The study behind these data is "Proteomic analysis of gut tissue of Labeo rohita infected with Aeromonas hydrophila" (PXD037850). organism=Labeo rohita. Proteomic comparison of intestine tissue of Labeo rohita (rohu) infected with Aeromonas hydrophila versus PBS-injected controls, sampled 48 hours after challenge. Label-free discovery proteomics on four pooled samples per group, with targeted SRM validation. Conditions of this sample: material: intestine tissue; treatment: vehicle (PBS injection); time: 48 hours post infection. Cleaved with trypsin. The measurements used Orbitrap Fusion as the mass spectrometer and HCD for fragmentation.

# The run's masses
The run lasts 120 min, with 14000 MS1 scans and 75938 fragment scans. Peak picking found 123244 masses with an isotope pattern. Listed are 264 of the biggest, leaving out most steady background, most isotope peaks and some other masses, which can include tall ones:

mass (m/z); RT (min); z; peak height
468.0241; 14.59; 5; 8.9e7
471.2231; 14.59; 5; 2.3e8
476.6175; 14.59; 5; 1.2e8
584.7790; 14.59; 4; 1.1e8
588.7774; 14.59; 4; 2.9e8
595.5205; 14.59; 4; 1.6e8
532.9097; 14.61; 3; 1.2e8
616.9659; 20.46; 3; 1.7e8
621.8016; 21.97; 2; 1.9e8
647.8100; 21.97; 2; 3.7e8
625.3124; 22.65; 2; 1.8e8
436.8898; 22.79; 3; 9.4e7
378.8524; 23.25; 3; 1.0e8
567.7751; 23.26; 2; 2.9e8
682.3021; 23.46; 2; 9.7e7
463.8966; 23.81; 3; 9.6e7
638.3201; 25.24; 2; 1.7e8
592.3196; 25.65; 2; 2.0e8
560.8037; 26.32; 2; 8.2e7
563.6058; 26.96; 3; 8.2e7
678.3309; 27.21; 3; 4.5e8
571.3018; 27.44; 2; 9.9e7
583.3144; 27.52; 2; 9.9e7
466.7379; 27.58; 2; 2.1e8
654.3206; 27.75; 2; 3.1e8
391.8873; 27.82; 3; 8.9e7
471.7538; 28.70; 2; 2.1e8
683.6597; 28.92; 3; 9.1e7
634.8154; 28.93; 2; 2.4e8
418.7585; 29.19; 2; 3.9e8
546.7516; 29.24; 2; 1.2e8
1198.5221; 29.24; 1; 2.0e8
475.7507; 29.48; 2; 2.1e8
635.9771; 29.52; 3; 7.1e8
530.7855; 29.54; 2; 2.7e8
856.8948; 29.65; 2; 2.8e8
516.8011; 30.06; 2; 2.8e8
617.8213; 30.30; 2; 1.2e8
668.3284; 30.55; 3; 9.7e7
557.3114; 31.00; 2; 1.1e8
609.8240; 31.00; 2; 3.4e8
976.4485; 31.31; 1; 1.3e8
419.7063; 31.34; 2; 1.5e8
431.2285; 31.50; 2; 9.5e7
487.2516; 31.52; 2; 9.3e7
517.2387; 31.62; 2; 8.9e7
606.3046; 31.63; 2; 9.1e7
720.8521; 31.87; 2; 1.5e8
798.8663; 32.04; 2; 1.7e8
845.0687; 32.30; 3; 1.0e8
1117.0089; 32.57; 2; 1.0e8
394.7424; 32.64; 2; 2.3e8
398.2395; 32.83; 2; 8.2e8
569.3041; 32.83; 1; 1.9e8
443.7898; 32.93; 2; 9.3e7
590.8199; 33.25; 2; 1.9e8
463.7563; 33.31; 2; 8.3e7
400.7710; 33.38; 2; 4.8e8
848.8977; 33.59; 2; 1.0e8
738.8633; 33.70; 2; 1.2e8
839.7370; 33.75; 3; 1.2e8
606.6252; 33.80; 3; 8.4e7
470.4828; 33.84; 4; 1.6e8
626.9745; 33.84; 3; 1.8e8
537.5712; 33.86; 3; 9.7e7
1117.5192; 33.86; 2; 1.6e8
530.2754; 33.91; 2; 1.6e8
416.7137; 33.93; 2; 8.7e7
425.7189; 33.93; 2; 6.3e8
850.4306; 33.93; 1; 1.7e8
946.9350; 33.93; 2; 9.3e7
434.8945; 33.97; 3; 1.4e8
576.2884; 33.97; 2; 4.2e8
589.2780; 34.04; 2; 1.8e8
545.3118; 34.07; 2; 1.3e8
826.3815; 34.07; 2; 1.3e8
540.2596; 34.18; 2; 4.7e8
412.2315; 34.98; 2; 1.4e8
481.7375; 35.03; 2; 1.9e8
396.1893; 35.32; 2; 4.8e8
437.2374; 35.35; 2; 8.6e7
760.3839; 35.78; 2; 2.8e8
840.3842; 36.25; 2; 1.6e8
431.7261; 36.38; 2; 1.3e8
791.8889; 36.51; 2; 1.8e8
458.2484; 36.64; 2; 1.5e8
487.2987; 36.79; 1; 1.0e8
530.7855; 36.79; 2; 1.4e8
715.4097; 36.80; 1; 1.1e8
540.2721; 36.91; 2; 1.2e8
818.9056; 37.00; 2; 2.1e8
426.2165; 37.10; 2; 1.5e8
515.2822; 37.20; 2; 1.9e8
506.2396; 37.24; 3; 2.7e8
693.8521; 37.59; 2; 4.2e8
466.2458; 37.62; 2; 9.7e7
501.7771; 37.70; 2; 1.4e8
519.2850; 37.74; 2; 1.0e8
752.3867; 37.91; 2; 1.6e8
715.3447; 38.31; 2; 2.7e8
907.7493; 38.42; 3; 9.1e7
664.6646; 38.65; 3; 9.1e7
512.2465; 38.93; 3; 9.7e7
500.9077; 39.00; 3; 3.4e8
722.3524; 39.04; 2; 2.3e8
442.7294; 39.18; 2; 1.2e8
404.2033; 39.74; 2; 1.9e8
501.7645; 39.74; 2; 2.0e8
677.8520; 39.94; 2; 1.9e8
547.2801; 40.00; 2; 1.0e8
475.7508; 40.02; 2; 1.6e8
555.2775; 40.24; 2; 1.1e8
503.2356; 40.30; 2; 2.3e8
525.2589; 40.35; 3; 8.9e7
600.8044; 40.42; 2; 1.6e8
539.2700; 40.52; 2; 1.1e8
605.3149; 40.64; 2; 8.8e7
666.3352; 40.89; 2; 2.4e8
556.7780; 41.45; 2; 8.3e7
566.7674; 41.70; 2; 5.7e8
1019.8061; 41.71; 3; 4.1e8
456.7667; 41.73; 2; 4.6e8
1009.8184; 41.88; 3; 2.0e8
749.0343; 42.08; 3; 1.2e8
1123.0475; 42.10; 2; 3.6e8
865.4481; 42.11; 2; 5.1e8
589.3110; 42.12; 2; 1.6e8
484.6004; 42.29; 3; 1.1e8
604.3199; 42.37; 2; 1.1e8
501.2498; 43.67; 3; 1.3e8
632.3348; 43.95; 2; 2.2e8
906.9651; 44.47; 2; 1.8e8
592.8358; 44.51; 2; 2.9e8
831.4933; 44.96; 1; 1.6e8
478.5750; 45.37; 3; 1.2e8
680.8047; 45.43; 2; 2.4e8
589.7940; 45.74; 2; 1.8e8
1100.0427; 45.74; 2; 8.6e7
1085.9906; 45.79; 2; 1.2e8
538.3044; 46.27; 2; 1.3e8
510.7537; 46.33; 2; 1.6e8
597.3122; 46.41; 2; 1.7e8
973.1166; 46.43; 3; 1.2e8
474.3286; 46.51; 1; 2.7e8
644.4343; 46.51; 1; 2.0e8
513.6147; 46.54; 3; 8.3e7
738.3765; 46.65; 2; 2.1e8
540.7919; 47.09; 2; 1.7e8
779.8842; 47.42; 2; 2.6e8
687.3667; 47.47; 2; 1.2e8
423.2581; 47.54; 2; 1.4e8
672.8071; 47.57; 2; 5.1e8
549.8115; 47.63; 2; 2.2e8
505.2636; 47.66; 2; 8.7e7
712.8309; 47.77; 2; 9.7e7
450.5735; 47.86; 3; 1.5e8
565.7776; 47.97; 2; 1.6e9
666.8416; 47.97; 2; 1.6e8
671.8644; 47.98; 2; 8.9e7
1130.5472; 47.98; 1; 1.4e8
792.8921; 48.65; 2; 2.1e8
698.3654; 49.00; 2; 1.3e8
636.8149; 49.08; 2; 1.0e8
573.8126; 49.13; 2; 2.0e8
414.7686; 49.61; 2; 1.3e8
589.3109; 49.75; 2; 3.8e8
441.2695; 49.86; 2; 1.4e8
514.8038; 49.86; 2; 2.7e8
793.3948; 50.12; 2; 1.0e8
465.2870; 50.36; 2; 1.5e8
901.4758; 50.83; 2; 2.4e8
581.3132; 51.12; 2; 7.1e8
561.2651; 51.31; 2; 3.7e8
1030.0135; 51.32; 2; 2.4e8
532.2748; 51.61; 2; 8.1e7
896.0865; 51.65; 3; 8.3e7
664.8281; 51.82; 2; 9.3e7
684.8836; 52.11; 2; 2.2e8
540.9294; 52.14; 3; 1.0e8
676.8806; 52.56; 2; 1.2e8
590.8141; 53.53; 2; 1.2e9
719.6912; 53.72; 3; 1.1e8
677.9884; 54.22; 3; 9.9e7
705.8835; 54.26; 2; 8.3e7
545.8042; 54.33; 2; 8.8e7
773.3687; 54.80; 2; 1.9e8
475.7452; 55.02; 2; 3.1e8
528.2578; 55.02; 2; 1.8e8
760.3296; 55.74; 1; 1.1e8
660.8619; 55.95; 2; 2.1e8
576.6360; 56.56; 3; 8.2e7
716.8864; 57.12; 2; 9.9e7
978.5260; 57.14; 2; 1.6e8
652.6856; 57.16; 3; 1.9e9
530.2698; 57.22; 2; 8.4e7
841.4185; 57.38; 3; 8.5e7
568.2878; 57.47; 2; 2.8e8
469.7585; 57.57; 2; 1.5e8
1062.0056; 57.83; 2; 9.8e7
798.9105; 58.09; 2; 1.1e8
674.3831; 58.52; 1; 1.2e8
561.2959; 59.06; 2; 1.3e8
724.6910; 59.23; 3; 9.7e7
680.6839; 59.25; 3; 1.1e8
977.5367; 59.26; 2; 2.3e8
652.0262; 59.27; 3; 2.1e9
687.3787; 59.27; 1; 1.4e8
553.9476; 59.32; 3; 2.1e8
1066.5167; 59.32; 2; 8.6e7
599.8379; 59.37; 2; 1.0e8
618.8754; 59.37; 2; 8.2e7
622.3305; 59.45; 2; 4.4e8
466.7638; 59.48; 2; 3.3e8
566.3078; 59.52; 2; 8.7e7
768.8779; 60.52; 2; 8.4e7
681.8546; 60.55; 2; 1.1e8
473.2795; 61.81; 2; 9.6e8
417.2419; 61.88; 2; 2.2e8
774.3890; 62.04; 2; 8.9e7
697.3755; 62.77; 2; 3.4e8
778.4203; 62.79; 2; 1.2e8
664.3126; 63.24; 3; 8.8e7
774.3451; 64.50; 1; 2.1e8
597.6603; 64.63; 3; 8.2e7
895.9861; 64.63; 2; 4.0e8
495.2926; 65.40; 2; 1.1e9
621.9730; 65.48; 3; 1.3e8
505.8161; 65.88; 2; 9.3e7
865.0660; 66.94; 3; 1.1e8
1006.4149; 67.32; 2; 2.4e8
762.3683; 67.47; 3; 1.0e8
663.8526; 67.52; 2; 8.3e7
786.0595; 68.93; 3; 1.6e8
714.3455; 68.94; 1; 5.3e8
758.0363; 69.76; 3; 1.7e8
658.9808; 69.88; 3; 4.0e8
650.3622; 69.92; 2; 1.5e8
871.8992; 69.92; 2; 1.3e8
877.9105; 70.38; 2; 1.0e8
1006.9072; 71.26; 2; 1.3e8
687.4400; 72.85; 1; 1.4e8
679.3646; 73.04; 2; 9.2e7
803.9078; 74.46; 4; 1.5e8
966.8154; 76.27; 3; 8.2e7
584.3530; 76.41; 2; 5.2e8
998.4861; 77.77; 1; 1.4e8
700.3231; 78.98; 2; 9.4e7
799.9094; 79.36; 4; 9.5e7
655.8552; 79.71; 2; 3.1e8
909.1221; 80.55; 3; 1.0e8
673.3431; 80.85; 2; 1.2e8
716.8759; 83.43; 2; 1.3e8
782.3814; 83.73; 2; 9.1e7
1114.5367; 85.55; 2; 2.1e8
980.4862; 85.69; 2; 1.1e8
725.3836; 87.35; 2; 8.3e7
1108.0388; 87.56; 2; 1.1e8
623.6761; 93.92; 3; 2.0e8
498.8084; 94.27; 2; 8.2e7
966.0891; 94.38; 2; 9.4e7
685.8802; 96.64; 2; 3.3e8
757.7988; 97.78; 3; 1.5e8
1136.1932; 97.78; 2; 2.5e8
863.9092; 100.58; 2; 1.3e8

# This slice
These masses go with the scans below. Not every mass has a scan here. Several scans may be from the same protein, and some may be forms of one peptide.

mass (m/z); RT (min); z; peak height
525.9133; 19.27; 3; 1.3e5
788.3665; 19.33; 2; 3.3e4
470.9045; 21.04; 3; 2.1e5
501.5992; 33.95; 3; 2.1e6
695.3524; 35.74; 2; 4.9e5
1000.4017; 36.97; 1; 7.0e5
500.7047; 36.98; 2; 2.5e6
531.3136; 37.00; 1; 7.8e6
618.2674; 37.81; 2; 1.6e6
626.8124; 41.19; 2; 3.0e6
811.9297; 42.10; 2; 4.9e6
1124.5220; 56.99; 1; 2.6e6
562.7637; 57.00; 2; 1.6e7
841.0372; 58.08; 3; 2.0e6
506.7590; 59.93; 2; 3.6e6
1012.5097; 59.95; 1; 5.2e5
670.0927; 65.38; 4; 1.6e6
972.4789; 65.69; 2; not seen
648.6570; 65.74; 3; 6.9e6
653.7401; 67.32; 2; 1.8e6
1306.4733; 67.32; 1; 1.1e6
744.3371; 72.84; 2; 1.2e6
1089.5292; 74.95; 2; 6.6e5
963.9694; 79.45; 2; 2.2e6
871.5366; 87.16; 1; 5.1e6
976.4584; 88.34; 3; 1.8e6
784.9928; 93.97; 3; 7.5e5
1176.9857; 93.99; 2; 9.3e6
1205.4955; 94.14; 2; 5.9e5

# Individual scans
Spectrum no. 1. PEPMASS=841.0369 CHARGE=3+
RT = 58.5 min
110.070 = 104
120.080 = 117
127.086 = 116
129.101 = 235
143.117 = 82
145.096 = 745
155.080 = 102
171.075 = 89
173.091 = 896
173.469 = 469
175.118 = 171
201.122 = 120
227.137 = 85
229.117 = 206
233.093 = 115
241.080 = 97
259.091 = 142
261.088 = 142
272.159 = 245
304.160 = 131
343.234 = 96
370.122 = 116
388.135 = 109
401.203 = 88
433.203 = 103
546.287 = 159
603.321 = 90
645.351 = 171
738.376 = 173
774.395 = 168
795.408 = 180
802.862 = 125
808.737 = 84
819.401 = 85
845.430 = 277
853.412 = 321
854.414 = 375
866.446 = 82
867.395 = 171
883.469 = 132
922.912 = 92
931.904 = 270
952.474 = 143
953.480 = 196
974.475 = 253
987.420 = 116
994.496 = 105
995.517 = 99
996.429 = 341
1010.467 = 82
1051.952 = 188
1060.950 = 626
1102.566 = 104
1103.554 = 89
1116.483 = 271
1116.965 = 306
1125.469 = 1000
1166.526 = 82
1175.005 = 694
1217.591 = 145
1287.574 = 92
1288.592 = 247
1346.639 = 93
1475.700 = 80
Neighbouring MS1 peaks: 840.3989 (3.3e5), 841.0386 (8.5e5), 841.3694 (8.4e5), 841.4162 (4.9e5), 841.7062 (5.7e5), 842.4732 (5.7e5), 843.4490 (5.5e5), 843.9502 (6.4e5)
First choice: TAVEEEEEEEEDKEAEVIEER
Reliability: 0.99
From: Lamin-B1 (H4Q32_024147, A0ABQ8KZ33)
Annotation:
1125.469	y18 2+
173.091	b2
145.096	a2
1175.005	y19 2+
1060.950	y17 2+
996.429	y16 2+
1116.965	y18-NH3 2+
845.430	y7
931.904	y15 2+
974.475	y8
272.159	b3
229.117	internal VE
1051.952	y17-H2O 2+
175.118	y1
645.351	y5
867.395	y14 2+
774.395	y6
546.287	y4
1217.591	y10
259.091	internal EE
304.160	y2
802.862	y13 2+
201.122	internal VE-CO
370.122	internal EEE-H2O
987.420	y16-H2O 2+
388.135	internal EEE
1102.566	y9
433.203	y3
155.080	b2-H2O
241.080	internal EE-H2O
1346.639	y11
922.912	y15-H2O 2+
401.203	b4

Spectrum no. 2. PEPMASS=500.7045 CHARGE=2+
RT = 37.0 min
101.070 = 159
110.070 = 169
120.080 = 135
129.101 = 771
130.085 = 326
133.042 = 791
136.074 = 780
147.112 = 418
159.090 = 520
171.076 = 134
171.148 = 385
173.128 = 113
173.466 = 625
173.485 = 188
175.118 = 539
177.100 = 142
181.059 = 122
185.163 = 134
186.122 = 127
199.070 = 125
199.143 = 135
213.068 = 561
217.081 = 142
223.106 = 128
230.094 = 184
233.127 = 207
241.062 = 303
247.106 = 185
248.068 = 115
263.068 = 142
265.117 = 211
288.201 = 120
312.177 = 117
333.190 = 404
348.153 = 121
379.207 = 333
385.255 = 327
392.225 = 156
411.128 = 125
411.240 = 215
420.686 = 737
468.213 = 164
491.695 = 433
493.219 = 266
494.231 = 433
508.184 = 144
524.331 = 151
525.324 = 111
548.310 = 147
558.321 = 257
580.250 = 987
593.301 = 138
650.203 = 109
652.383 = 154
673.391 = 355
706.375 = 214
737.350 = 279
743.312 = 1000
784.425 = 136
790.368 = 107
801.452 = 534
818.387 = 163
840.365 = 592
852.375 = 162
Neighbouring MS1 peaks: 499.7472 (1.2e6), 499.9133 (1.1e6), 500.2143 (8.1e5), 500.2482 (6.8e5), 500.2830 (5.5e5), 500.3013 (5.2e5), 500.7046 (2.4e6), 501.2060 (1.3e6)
First choice: C[Carbamidomethyl]PYSC[Carbamidomethyl]WK
Reliability: 0.99
From: Dermatopontin (H4Q32_012120, A0ABQ8ML37)
Annotation:
743.312	y5
580.250	y4
133.042	a1
136.074	imm(Y)
129.101	y1-H2O
420.686	y6 2+
840.365	y6
159.090	imm(W)
491.695	parent-H2O 2+
147.112	y1
333.190	y2
130.085	y1-NH3
493.219	y3
230.094	a2
508.184	b4
411.128	internal YSC[Carbamidomethyl]
348.153	internal PYS
248.068	internal SC[Carbamidomethyl]
650.203	b5-H2O

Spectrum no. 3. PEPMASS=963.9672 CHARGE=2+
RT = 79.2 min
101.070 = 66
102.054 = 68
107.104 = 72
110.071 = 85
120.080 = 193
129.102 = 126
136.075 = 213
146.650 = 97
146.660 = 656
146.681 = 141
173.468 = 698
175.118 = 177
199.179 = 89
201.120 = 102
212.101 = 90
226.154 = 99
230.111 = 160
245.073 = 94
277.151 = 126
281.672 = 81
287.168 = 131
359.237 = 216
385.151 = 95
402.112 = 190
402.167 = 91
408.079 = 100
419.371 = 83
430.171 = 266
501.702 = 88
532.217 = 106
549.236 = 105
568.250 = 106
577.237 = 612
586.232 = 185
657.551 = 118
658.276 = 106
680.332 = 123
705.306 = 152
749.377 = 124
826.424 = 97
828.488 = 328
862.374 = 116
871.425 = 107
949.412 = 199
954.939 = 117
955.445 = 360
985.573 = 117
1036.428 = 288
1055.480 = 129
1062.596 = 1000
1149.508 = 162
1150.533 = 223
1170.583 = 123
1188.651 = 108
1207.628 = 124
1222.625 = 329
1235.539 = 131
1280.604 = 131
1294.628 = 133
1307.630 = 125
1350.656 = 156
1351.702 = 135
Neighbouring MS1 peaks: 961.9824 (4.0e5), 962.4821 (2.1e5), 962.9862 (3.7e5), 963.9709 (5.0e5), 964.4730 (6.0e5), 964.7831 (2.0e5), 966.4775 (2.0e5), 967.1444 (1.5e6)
First choice: [Gln->pyro-Glu]-QGFNFQC[Carbamidomethyl]PHGEALVAIR
Reliability: 0.90
From: Dermatopontin (H4Q32_012120, A0ABQ8ML37)
Annotation:
1062.596	y10
577.237	b5
955.445	parent-NH3 2+
1222.625	y11
828.488	y8
430.171	b4
359.237	y3
120.080	imm(F)
175.118	y1
749.377	y13 2+
871.425	y15-NH3 2+
110.071	imm(H)
102.054	imm(E)
101.070	imm(Q)

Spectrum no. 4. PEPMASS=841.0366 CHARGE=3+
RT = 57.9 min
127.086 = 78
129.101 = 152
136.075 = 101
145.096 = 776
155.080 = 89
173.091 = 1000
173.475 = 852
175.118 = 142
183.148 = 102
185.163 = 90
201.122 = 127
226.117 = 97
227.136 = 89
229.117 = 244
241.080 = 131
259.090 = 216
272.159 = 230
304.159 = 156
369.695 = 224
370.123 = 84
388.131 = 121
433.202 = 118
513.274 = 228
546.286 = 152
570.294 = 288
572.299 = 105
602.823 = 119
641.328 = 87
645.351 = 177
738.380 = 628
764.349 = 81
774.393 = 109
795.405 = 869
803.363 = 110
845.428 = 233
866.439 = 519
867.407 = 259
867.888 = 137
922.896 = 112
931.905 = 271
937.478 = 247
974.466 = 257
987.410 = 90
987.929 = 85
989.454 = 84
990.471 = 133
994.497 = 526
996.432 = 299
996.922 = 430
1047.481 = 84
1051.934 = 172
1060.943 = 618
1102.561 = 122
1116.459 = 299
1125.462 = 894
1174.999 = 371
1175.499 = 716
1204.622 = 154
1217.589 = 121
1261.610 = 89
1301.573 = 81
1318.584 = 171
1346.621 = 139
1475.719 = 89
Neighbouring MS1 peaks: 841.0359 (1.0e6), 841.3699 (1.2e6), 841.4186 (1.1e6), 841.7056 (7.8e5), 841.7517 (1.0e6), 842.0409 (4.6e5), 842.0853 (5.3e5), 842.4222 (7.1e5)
The same precursor as scan 1. The peaks in common include that scan's y9, y10, y11, y15 2+, y16 2+, y17 2+, y18 2+ and y19 2+.
First choice: TAVEEEEEEEEDKEAEVIEER
Reliability: 0.99
From: Lamin-B1 (H4Q32_024147, A0ABQ8KZ33)
Annotation:
173.091	b2
1125.462	y18 2+
145.096	a2
1175.499	y19 2+ 13C
1060.943	y17 2+
1174.999	y19 2+
1116.459	y18-H2O 2+
996.432	y16 2+
931.905	y15 2+
974.466	y8
229.117	internal VE
845.428	y7
272.159	b3
259.090	internal EE
645.351	y5
1051.934	y17-H2O 2+
304.159	y2
546.286	y4
175.118	y1
1346.621	y11
241.080	internal EE-H2O
201.122	internal VE-CO
1102.561	y9
1217.589	y10
388.131	internal EEE
433.202	y3
922.896	y15-H2O 2+
774.393	y6
987.410	y16-H2O 2+
155.080	b2-H2O
370.123	internal EEE-H2O

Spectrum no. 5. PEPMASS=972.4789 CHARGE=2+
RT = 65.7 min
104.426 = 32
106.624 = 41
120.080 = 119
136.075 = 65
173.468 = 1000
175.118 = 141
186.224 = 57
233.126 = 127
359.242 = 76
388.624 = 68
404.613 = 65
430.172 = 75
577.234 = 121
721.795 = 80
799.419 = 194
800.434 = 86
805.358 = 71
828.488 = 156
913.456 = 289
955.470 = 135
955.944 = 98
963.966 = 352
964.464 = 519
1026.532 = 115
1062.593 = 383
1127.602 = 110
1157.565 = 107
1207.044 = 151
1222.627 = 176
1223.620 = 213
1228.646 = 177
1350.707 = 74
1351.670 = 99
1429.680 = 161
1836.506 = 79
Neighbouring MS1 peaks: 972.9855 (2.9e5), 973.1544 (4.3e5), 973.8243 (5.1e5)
Compared with scan 3, this peptide measures about 17.02 Da heavier. Shared peaks include that scan's y1, y3, y8, y10 and y11.
First choice: QGFNFQC[Carbamidomethyl]PHGEALVAIR
Reliability: 0.90
From: Dermatopontin (H4Q32_012120, A0ABQ8ML37)
Annotation:
964.464	parent-NH3 2+ 13C
1062.593	y10
963.966	parent-NH3 2+
1223.620	y11 13C
1222.627	y11
828.488	y8
175.118	y1
577.234	b5-NH3
120.080	imm(F)
359.242	y3
430.172	b4-NH3
1350.707	y12
Probably co-isolated: IVQTYHVNMAGTNPYTTINPQEINAK, charge 3, m/z 973.16; its peaks: y7 799.419, y10 1127.602, b10 1157.565, y11 1228.646, b13 1429.680

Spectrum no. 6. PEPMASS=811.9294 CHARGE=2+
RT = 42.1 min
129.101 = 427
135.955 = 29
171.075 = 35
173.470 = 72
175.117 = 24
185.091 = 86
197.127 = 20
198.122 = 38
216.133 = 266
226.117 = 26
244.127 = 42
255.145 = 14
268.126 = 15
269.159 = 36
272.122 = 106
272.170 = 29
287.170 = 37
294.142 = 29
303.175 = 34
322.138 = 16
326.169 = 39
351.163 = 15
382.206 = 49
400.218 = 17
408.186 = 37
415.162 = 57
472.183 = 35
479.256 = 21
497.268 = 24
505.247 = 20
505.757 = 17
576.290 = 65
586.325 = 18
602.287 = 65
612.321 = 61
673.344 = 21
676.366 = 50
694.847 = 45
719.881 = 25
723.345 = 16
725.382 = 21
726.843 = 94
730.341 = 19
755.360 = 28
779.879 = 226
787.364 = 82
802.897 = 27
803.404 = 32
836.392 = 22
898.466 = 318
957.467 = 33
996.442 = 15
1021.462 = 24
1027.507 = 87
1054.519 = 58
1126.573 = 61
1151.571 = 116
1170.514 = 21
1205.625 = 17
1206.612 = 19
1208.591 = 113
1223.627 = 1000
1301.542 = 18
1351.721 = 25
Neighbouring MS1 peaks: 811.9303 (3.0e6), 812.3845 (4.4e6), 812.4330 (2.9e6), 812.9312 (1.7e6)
First choice: SPSKPEYPYRKSAL
Reliability: 0.75
From: BTB POZ domain-containing 7-like isoform X1 (ROHU_020613, A0A498NC72), if the peptide is right
Annotation:
1223.627	y10
272.122	b3
185.091	b2
1126.573	y9
612.321	y10 2+
676.366	y11 2+
382.206	b4-H2O
244.127	a3
287.170	internal KSA
269.159	internal KSA-H2O
803.404	parent-NH3 2+
719.881	y12 2+
1351.721	y11
497.268	b5
479.256	b5-H2O
1206.612	y10-NH3
400.218	b4
1205.625	y10-H2O

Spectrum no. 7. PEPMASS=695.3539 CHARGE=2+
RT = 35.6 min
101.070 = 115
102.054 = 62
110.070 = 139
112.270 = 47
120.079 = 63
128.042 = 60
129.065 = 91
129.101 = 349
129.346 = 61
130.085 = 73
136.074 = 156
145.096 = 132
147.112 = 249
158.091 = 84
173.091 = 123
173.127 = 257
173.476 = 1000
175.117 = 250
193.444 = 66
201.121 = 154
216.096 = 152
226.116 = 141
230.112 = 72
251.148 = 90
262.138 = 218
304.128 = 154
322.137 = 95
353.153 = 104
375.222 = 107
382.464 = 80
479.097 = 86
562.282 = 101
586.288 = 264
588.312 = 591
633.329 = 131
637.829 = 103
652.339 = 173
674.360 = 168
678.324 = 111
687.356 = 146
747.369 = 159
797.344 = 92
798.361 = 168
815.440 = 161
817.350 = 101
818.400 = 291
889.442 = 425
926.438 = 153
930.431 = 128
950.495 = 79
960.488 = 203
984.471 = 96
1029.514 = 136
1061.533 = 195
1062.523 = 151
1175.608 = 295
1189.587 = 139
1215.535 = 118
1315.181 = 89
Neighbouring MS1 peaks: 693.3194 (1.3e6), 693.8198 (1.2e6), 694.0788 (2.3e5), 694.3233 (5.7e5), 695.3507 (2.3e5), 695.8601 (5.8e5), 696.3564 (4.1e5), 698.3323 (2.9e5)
First choice: TVQTAAANAASSAAR
Reliability: 0.90
From: Secretory carrier-associated membrane protein (H4Q32_019767, A0ABQ8LLW7)
Annotation:
889.442	y10
818.400	y9
586.288	y13-H2O 2+
173.127	a2
175.117	y1
960.488	y11
1061.533	y12
747.369	y8
201.121	b2
1189.587	y13
633.329	y7
101.070	imm(Q)
562.282	y6
158.091	y1-NH3
230.112	internal AAS

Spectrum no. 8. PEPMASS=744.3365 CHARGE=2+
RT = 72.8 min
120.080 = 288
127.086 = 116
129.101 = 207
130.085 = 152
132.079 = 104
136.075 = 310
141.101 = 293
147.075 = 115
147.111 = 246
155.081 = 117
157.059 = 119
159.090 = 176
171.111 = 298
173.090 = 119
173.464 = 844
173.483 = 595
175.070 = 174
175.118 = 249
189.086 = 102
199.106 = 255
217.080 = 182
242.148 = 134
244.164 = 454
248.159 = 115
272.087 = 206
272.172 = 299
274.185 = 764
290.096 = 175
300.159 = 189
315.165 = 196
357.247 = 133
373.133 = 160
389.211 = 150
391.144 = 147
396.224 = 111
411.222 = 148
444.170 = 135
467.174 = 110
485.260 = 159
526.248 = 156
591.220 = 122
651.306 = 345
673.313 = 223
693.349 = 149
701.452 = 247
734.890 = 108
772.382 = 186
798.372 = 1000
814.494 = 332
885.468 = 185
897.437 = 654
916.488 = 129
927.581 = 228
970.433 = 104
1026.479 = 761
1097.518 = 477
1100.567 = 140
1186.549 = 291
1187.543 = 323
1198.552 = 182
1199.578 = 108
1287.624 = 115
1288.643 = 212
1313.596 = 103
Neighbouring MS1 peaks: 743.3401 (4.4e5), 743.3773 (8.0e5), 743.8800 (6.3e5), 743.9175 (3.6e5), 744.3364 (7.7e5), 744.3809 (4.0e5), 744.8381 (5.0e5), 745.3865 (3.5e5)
First choice: SSDTAEVFFDDVR
Reliability: 0.99
From: Acyl-CoA dehydrogenase 6 (H4Q32_006142, A0ABQ8LRD0)
Annotation:
798.372	y6
274.185	y2
1026.479	y8
897.437	y7
1097.518	y9
651.306	y5
120.080	imm(F)
175.118	y1
272.087	b3-H2O
1198.552	y10
217.080	internal DT
290.096	b3
175.070	b2
373.133	b4-H2O
389.211	y3
391.144	b4
444.170	b5-H2O
591.220	b6
157.059	b2-H2O
173.090	internal TA
155.081	internal TA-H2O
147.075	a2
1313.596	y11
189.086	internal DT-CO
Probably co-isolated: TPTSDVLVFDYTK, charge 2, m/z 743.38; its peaks: y1 147.111, b2 199.106, y2 248.159, y3 411.222, y4 526.248, y5 673.313, y6 772.382, y7 885.468

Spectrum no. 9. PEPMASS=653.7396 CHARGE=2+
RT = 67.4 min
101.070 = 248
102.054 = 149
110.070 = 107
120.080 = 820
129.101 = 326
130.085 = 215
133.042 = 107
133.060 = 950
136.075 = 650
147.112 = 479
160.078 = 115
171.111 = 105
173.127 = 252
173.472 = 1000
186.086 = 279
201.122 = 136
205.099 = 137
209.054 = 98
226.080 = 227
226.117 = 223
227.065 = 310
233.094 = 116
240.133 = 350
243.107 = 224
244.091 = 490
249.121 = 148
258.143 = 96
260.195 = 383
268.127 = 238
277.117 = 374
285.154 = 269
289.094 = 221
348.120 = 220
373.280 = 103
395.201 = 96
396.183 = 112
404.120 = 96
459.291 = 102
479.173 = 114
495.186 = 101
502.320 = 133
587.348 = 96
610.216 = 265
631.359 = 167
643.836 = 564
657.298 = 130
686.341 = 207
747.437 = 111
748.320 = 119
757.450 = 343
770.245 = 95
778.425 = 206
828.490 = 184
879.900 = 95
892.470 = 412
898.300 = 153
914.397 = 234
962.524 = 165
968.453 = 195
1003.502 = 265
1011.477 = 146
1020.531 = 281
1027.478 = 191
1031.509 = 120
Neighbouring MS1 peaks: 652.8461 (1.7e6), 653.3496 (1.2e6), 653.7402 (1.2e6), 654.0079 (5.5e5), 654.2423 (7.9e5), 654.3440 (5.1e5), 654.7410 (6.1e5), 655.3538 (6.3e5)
First choice: MTDFDC[Carbamidomethyl]QFEN
Reliability: 0.99
From: Dermatopontin (H4Q32_012120, A0ABQ8ML37)
Annotation:
133.060	y1
120.080	imm(F)
244.091	y2-H2O
610.216	b5
101.070	imm(Q)
348.120	b3
898.300	b7
102.054	imm(E)
205.099	a2
233.094	b2
479.173	internal TDFD
133.042	imm(C(cam))
495.186	b4
404.120	internal DC[Carbamidomethyl]Q
770.245	b6

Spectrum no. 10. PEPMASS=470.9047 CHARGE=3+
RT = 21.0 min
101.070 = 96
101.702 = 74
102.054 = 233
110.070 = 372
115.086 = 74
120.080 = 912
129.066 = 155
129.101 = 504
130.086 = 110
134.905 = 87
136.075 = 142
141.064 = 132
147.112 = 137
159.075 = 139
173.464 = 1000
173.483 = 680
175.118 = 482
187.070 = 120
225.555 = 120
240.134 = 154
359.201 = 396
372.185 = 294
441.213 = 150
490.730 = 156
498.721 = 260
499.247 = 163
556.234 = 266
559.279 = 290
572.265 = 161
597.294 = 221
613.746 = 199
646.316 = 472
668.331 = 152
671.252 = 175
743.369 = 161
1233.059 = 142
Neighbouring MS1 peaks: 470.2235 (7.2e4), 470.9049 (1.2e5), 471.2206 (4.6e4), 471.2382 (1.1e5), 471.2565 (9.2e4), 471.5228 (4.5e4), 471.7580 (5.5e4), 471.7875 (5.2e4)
First choice: TLHSSAAPSAEPSR
Reliability: 0.90
From: Protein KIAA0100-like isoform X1 (ROHU_034215, A0A498L687)
Annotation:
175.118	y1
646.316	y6
359.201	y3
110.070	imm(H)
372.185	y7 2+
559.279	y5
102.054	imm(E)
597.294	b6
743.369	y7
240.134	internal AAP
668.331	b7

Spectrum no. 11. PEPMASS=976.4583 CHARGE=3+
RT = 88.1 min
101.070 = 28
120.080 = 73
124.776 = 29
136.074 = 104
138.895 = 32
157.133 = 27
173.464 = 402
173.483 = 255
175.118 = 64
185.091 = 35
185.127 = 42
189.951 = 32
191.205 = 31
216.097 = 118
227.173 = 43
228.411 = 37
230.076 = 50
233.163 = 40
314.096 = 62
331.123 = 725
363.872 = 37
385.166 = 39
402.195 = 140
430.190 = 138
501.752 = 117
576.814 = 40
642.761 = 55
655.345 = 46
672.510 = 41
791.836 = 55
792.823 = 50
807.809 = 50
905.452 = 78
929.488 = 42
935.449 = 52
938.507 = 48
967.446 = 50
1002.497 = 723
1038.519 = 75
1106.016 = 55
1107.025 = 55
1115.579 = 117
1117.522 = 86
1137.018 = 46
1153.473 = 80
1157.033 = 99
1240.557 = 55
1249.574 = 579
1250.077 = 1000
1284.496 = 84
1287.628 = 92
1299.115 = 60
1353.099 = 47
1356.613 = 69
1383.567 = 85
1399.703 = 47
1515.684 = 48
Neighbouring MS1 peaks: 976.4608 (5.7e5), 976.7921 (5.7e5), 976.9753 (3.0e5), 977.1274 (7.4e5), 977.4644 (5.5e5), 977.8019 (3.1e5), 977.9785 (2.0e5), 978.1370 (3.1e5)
First choice: TNDVPEYYREEGEMVIPSYGYFIR
Reliability: 0.90
From: Dermatopontin (H4Q32_012120, A0ABQ8ML37)
Annotation:
1250.077	y20 2+ 13C
331.123	b3
1002.497	y8
1249.574	y20 2+
402.195	a4
430.190	b4
216.097	b2
501.752	y8 2+
1115.579	y9
136.074	imm(Y)
905.452	y7
120.080	imm(F)
1356.613	y22 2+
175.118	y1
314.096	b3-NH3
1299.115	y21 2+
791.836	b13 2+
230.076	internal ND
655.345	y5
185.091	internal PS

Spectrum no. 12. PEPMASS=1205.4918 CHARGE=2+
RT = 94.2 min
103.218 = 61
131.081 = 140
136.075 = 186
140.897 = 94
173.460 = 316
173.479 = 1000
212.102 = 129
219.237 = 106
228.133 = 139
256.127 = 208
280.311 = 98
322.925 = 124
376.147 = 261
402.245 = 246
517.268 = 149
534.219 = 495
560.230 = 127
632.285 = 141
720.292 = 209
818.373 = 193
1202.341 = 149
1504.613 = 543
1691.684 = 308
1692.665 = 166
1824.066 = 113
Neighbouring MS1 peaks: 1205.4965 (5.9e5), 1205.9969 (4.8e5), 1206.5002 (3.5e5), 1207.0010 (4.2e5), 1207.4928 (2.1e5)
First choice: [Carbamidomethyl]-TPYDWGEPNEC[Carbamidomethyl]WWDDINR
Reliability: 0.40
From: Dermatopontin (H4Q32_012120, A0ABQ8ML37), if the peptide is right
Annotation:
1504.613	y11
534.219	b4
376.147	internal PYD
402.245	y3
720.292	b5
256.127	b2
818.373	y6
136.075	imm(Y)
517.268	y4
131.081	a1
228.133	a2
212.102	internal PN

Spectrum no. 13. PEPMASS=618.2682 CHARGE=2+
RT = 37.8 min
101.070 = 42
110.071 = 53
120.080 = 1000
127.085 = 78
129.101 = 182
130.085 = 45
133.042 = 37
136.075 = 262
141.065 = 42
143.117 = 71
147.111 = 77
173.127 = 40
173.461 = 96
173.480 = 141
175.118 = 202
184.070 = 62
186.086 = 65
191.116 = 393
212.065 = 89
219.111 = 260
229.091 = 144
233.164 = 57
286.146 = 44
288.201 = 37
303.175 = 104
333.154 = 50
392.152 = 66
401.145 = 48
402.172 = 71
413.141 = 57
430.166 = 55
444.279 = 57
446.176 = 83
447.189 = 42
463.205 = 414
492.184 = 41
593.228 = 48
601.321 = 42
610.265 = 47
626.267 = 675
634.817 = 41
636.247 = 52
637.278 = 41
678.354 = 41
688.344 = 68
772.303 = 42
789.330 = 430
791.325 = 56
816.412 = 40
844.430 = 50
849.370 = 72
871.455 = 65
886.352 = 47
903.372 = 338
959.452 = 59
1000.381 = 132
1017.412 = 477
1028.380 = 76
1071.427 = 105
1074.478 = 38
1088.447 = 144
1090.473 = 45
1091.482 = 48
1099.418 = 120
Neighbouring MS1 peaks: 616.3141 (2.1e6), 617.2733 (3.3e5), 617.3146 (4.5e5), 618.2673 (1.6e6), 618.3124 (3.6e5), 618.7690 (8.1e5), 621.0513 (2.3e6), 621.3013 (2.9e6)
First choice: FANNYYC[Carbamidomethyl]QR
Reliability: 0.99
From: NADH dehydrogenase [ubiquinone] 1 alpha subcomplex subunit 7 (H4Q32_006803, A0ABQ8MEC9)
Annotation:
120.080	imm(F)
626.267	y4
1017.412	y7
789.330	y5
463.205	y3
191.116	a2
903.372	y6
136.075	imm(Y)
219.111	b2
175.118	y1
229.091	internal NN
1088.447	y8
1000.381	y7-NH3
1071.427	y8-NH3
303.175	y2
446.176	y3-NH3
392.152	internal NNY
186.086	internal AN
430.166	b4-NH3
333.154	b3
593.228	b5-NH3
886.352	y6-NH3
286.146	y2-NH3
101.070	imm(Q)
772.303	y5-NH3
133.042	imm(C(cam))

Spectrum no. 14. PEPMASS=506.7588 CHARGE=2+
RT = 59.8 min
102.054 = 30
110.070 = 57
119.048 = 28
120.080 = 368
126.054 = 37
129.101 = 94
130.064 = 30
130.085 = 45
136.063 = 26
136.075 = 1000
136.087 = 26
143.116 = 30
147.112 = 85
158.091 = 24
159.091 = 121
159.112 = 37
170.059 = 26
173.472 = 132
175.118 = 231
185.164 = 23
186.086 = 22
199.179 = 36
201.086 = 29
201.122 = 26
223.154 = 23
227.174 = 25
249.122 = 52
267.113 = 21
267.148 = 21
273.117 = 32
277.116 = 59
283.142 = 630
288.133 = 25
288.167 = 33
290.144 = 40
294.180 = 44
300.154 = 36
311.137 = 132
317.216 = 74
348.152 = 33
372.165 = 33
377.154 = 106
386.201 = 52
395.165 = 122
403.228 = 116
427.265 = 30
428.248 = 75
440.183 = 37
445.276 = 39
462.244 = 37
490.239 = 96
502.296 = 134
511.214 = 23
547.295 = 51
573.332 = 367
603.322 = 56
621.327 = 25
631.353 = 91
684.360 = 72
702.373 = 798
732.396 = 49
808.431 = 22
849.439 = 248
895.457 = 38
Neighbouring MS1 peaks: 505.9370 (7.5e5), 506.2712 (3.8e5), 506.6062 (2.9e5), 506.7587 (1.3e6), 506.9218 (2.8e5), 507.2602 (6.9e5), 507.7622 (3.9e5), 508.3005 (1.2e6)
First choice: YFEAVLDR
Reliability: 0.99
From: Dermatopontin (H4Q32_012120, A0ABQ8ML37)
Annotation:
136.075	imm(Y)
702.373	y6
283.142	a2
120.080	imm(F)
573.332	y5
849.439	y7
175.118	y1
502.296	y4
311.137	b2
403.228	y3
684.360	y6-H2O
277.116	internal FE
249.122	internal FE-CO
386.201	y3-NH3
290.144	y2
440.183	b3
300.154	internal EAV
348.152	internal FEA
273.117	y2-NH3
102.054	imm(E)
201.086	internal EA
158.091	y1-NH3
511.214	b4
Probably co-isolated: EQHIIYTWQGLK, charge 3, m/z 505.94; its peaks: y1 147.112, y3 317.216, b3 395.165, y4 445.276, b5 621.327, y5 631.353, y6 732.396, y7 895.457

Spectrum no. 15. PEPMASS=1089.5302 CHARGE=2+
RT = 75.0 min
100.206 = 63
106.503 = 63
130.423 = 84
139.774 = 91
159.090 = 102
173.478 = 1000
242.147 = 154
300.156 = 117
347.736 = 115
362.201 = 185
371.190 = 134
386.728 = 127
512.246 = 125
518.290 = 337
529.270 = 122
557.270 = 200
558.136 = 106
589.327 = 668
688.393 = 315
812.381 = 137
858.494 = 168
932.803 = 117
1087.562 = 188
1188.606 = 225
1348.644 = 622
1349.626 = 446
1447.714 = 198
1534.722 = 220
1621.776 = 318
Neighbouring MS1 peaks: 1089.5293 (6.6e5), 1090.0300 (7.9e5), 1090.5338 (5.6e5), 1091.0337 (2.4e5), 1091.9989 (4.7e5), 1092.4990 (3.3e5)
First choice: AGLEWSSVC[Carbamidomethyl]TNN[Deamidated]GLVAGVQSK
Reliability: 0.90
Other candidates: AGLEWSSVC[Carbamidomethyl]TN[Deamidated]NGLVAGVQSK, probability 0.05
Same sequence; the site is what is uncertain.
From: Dermatopontin (H4Q32_012120, A0ABQ8ML37)
Annotation (first sequence):
589.327	y6
1348.644	y13
518.290	y5
1621.776	y16
688.393	y7
1188.606	y12
557.270	b5
1447.714	y14
1087.562	y11
362.201	y3
858.494	y9
242.147	b3
812.381	b8-H2O
371.190	b4
529.270	a5
300.156	internal GLE
159.090	imm(W)

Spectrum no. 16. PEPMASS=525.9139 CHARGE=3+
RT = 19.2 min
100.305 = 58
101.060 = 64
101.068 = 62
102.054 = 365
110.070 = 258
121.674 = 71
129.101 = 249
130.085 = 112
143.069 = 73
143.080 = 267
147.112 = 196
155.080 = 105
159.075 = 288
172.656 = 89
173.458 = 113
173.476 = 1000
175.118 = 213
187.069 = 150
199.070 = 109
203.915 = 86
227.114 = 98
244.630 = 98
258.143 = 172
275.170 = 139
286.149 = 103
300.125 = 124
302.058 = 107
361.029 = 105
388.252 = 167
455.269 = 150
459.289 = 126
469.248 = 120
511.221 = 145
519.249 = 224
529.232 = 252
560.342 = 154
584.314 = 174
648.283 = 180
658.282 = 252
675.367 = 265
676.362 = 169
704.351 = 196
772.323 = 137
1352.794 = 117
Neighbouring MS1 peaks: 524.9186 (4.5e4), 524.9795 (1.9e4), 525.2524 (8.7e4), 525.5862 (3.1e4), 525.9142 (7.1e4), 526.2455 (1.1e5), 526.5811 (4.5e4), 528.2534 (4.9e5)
First choice: ERENENEDTALQK
Reliability: 0.99
From: Ras-interacting protein 1 (H4Q32_017754, A0ABQ8LXK5)
Annotation:
102.054	a1
675.367	y6
529.232	b4
658.282	b5
129.101	y1-H2O
147.112	y1
258.143	y2-NH3
388.252	y3
560.342	y5
511.221	b4-H2O
275.170	y2
772.323	b6
459.289	y4
130.085	y1-NH3
286.149	b2

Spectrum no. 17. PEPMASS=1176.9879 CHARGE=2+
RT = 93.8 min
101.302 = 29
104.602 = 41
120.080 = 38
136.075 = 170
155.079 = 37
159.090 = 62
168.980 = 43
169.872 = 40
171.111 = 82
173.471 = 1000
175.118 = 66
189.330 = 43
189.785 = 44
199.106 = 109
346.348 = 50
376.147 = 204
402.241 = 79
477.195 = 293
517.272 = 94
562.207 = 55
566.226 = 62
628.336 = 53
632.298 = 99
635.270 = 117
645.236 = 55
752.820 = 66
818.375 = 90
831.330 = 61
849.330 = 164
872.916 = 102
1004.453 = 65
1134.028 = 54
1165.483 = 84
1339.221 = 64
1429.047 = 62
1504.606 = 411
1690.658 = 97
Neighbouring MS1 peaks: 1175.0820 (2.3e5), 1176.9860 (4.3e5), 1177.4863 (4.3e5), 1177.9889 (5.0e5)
First choice: TPYDWGEPNEC[Carbamidomethyl]WWDDINR
Reliability: 0.99
From: Dermatopontin (H4Q32_012120, A0ABQ8ML37)
Annotation:
1504.606	y11
477.195	b4
376.147	internal PYD
136.075	imm(Y)
849.330	b7
199.106	b2
632.298	y5
1690.658	y13
517.272	y4
818.375	y6
171.111	a2
402.241	y3
175.118	y1
752.820	y11 2+
1004.453	y7
159.090	imm(W)
831.330	b7-H2O

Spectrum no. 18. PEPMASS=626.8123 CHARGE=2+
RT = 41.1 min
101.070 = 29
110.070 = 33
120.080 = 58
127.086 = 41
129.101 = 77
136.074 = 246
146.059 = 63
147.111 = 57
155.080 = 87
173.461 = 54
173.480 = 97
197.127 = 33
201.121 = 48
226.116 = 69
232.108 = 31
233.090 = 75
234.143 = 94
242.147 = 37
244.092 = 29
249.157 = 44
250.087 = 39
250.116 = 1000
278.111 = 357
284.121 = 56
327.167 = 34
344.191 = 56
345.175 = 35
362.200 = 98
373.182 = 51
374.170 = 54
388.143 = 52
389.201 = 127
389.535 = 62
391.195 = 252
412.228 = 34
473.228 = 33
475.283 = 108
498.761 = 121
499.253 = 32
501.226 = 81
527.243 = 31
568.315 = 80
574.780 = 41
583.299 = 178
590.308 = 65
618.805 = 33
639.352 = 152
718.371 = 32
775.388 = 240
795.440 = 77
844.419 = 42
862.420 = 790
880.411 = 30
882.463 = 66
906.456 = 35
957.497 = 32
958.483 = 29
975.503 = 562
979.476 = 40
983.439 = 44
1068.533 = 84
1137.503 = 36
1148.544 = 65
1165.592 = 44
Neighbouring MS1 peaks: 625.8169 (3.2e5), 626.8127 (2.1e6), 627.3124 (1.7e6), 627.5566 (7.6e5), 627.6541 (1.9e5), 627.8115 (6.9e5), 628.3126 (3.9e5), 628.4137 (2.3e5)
First choice: NYLSGQDLQSK
Reliability: 0.99
From: NADH dehydrogenase [ubiquinone] 1 alpha subcomplex subunit 7 (H4Q32_006803, A0ABQ8MEC9)
Annotation:
250.116	a2
862.420	y8
975.503	y9
278.111	b2
391.195	b3
136.074	imm(Y)
775.388	y7
475.283	y4
362.200	y3
234.143	y2
129.101	y1-H2O
590.308	y5
147.111	y1
344.191	y3-H2O
374.170	b3-NH3
388.143	internal SGQD
373.182	b3-H2O
201.121	internal LS
242.147	internal LQ
345.175	y3-NH3
957.497	y9-H2O
718.371	y6
244.092	internal QD
958.483	y9-NH3
101.070	imm(Q)

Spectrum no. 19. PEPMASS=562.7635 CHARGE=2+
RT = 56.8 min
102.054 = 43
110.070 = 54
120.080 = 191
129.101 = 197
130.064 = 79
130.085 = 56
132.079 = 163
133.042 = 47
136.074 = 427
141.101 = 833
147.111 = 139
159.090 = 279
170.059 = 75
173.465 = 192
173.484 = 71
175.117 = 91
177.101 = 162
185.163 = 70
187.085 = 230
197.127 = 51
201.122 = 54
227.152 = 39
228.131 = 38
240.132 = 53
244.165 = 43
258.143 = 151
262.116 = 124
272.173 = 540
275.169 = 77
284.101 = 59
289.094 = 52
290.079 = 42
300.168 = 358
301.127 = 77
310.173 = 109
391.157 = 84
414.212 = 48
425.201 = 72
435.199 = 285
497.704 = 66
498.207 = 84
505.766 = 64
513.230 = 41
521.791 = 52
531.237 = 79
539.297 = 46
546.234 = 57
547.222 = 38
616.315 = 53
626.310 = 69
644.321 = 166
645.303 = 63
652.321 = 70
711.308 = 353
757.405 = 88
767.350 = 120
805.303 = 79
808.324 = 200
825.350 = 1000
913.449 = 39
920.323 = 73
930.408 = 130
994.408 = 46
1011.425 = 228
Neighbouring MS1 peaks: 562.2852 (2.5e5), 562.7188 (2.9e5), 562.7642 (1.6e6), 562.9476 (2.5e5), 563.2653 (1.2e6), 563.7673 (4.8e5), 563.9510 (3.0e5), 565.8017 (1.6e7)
First choice: LWNFEC[Carbamidomethyl]QK
Reliability: 0.99
From: Dermatopontin (H4Q32_012120, A0ABQ8ML37)
Annotation:
825.350	y6
272.173	a2
300.168	b2
711.308	y5
435.199	y3
159.090	imm(W)
1011.425	y7
808.324	y6-NH3
129.101	y1-H2O
120.080	imm(F)
258.143	y2-NH3
147.111	y1
262.116	internal NF
391.157	internal NFE
301.127	internal WN
275.169	y2
497.704	y7-NH3 2+
546.234	y4-H2O
130.085	y1-NH3
289.094	internal C[Carbamidomethyl]Q
414.212	b3
133.042	imm(C(cam))
994.408	y7-NH3
102.054	imm(E)
290.079	internal EC[Carbamidomethyl]
Probably co-isolated: KEDGTLLYDNIDYK, charge 3, m/z 562.94; its peaks: y2 310.173, y3 425.201, b5 531.237, b6 644.321, y5 652.321, b7 757.405, y6 767.350, y7 930.408

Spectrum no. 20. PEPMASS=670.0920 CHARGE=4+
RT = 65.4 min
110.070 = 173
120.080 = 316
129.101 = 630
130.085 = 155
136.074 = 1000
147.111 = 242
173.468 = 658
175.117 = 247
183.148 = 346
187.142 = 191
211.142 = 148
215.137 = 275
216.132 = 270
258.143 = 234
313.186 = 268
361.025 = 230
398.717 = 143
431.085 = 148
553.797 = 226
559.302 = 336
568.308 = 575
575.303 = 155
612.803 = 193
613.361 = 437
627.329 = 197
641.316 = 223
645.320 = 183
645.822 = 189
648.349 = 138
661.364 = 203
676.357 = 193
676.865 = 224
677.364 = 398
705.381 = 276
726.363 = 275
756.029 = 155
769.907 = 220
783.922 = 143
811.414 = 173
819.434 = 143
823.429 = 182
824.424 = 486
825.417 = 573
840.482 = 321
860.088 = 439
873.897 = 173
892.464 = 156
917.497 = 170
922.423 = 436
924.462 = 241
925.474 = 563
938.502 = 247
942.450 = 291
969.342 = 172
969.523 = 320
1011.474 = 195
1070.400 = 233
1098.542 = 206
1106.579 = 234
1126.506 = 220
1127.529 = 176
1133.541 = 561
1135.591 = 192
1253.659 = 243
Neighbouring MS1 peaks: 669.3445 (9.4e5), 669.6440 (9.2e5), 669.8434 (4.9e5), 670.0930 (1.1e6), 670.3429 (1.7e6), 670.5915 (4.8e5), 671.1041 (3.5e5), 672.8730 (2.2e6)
First choice: VPSKPEEEDTNVVFHENLPELVR
Reliability: 0.90
From: Uncharacterized protein (H4Q32_021151, A0ABQ8M2F0)
Annotation:
825.417	y14-NH3 2+
1133.541	y19 2+
860.088	y22 3+
613.361	y5
840.482	y7
969.523	y8
120.080	imm(F)
313.186	internal PSK
175.117	y1
1253.659	y10
1106.579	y9
553.797	y9 2+
676.865	y11 2+
627.329	y10 2+
1011.474	y17-H2O 2+
645.320	y22 4+
110.070	imm(H)
756.029	y19 3+

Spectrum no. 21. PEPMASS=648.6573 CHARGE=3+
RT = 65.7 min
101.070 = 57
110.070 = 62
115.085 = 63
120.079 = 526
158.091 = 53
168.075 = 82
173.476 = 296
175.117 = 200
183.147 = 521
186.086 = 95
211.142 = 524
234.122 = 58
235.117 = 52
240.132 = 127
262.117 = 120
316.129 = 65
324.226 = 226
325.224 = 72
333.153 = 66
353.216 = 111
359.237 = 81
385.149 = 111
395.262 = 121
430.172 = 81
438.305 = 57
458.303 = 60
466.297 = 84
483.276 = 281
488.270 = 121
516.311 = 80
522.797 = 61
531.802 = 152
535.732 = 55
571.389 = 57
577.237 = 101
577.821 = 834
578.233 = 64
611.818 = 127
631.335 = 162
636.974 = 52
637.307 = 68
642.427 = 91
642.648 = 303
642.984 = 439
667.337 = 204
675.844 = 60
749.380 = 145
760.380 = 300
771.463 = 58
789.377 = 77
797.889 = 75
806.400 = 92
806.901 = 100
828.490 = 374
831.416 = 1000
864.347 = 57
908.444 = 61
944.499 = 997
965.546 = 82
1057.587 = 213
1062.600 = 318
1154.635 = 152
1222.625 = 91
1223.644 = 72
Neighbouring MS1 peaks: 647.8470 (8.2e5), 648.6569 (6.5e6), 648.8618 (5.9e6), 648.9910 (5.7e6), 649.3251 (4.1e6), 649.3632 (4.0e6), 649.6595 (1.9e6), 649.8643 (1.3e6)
The same neutral mass as scan 5, at another charge and at about the same time. Shared peaks include scan 5's y1, y3, y8, y10 and y11.
First choice: QGFNFQC[Carbamidomethyl]PHGEALVAIR
Reliability: 0.99
From: Dermatopontin (H4Q32_012120, A0ABQ8ML37)
Annotation:
120.079	imm(F)
642.984	parent-H2O 3+ 13C
828.490	y8
1062.600	y10
642.648	parent-H2O 3+
483.276	y9 2+
667.337	y12-NH3 2+
175.117	y1
531.802	y10 2+
749.380	y13 2+
611.818	y11 2+
262.117	internal FN
577.237	b5-NH3
806.901	y14 2+ 13C
186.086	b2
806.400	y14 2+
642.427	y6
1222.625	y11
168.075	b2-H2O
965.546	y9
430.172	b4-NH3
359.237	y3
797.889	y14-NH3 2+
333.153	b3
316.129	b3-NH3
578.233	b10-H2O 2+
110.070	imm(H)
522.797	y10-H2O 2+
908.444	y16 2+
675.844	y12 2+
458.303	y4
771.463	y7
234.122	internal FN-CO
101.070	a1
571.389	y5
864.347	b7-H2O
158.091	a2
235.117	internal PH

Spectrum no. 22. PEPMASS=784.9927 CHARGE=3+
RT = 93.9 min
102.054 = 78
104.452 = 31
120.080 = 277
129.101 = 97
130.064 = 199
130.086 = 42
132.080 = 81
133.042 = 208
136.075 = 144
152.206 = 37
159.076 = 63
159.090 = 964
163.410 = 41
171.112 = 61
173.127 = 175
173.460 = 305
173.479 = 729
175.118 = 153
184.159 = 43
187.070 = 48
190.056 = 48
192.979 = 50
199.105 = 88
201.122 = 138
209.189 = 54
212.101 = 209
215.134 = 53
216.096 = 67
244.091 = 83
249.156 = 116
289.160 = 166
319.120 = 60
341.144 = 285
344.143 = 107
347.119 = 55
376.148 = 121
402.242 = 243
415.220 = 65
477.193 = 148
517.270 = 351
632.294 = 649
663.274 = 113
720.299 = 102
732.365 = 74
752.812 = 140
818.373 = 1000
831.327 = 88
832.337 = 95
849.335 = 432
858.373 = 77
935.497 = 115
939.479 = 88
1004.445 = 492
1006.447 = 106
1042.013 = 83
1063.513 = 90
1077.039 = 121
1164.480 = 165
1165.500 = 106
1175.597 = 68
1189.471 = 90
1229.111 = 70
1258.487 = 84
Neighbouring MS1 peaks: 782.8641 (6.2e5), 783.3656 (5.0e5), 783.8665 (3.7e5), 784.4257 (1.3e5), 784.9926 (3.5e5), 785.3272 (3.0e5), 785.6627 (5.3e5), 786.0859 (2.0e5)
Same neutral mass as scan 17, at another charge and at about the same time. Recurring here: scan 17's b7, y1, y3, y4, y5, y6, y7 and y11 2+.
First choice: TPYDWGEPNEC[Carbamidomethyl]WWDDINR
Reliability: 0.99
From: Dermatopontin (H4Q32_012120, A0ABQ8ML37)
Annotation:
818.373	y6
159.090	imm(W)
632.294	y5
1004.445	y7
849.335	b7
517.270	y4
341.144	internal EPN
402.242	y3
212.101	internal PN
133.042	imm(C(cam))
289.160	y2
1164.480	y8
175.118	y1
477.193	b4
136.075	imm(Y)
752.812	y11 2+
376.148	internal PYD
663.274	b5
344.143	internal DDI
720.299	b6
1189.471	b10
831.327	b7-H2O
199.105	b2
244.091	internal NE
102.054	imm(E)
216.096	internal NE-CO
159.076	internal GE-CO
171.112	a2
187.070	internal GE

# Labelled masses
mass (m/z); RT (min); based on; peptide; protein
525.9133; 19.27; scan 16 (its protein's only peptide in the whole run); ERENENEDTALQK; Ras-interacting protein 1 (A0ABQ8LXK5) (rests on one peptide)
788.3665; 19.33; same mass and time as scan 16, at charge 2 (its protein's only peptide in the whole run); ERENENEDTALQK; Ras-interacting protein 1 (A0ABQ8LXK5) (rests on one peptide)
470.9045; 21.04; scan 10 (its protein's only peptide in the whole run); TLHSSAAPSAEPSR; Protein KIAA0100-like isoform X1 (A0A498L687) (rests on one peptide)
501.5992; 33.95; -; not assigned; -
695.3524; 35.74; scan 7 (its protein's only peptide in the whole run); TVQTAAANAASSAAR; Secretory carrier-associated membrane protein (A0ABQ8LLW7) (rests on one peptide)
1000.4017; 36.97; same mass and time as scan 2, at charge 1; C[Carbamidomethyl]PYSC[Carbamidomethyl]WK; Dermatopontin (A0ABQ8ML37)
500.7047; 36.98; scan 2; C[Carbamidomethyl]PYSC[Carbamidomethyl]WK; Dermatopontin (A0ABQ8ML37)
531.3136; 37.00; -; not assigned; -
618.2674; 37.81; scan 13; FANNYYC[Carbamidomethyl]QR; NADH dehydrogenase [ubiquinone] 1 alpha subcomplex subunit 7 (A0ABQ8MEC9)
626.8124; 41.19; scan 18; NYLSGQDLQSK; NADH dehydrogenase [ubiquinone] 1 alpha subcomplex subunit 7 (A0ABQ8MEC9)
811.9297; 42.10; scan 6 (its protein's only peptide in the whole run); SPSKPEYPYRKSAL (uncertain); BTB POZ domain-containing 7-like isoform X1 (A0A498NC72), if the peptide is right (rests on one peptide)
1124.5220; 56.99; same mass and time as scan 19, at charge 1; LWNFEC[Carbamidomethyl]QK; Dermatopontin (A0ABQ8ML37)
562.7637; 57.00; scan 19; LWNFEC[Carbamidomethyl]QK; Dermatopontin (A0ABQ8ML37)
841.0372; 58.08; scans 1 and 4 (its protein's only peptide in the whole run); TAVEEEEEEEEDKEAEVIEER; Lamin-B1 (A0ABQ8KZ33) (rests on one peptide)
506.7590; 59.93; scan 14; YFEAVLDR; Dermatopontin (A0ABQ8ML37)
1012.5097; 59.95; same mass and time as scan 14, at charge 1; YFEAVLDR; Dermatopontin (A0ABQ8ML37)
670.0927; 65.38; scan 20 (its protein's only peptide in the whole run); VPSKPEEEDTNVVFHENLPELVR; Uncharacterized protein (A0ABQ8M2F0) (rests on one peptide)
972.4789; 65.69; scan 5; QGFNFQC[Carbamidomethyl]PHGEALVAIR; Dermatopontin (A0ABQ8ML37)
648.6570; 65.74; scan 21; QGFNFQC[Carbamidomethyl]PHGEALVAIR; Dermatopontin (A0ABQ8ML37)
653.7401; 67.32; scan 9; MTDFDC[Carbamidomethyl]QFEN; Dermatopontin (A0ABQ8ML37)
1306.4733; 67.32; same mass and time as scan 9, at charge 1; MTDFDC[Carbamidomethyl]QFEN; Dermatopontin (A0ABQ8ML37)
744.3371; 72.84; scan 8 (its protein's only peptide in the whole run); SSDTAEVFFDDVR; Acyl-CoA dehydrogenase 6 (A0ABQ8LRD0) (rests on one peptide)
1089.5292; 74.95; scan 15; AGLEWSSVC[Carbamidomethyl]TNN[Deamidated]GLVAGVQSK (site uncertain); Dermatopontin (A0ABQ8ML37)
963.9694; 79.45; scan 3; [Gln->pyro-Glu]-QGFNFQC[Carbamidomethyl]PHGEALVAIR; Dermatopontin (A0ABQ8ML37)
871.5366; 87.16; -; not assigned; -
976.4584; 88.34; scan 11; TNDVPEYYREEGEMVIPSYGYFIR; Dermatopontin (A0ABQ8ML37)
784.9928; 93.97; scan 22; TPYDWGEPNEC[Carbamidomethyl]WWDDINR; Dermatopontin (A0ABQ8ML37)
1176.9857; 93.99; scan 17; TPYDWGEPNEC[Carbamidomethyl]WWDDINR; Dermatopontin (A0ABQ8ML37)
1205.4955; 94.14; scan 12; [Carbamidomethyl]-TPYDWGEPNEC[Carbamidomethyl]WWDDINR (only a guess); Dermatopontin (A0ABQ8ML37), if the peptide is right

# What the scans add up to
- Scans 2, 3, 5, 9, 11, 14, 15, 17, 19, 21 and 22: 8 peptides of Dermatopontin (H4Q32_012120, A0ABQ8ML37). These scans cover residues 39-55, 67-121, 134-164 and 186-195 of its 196 residues. Scan 12 may belong here too.
- Scans 13 and 18: 2 peptides of NADH dehydrogenase [ubiquinone] 1 alpha subcomplex subunit 7 (H4Q32_006803, A0ABQ8MEC9). These scans cover residues 13-23 and 49-57 of its 90 residues.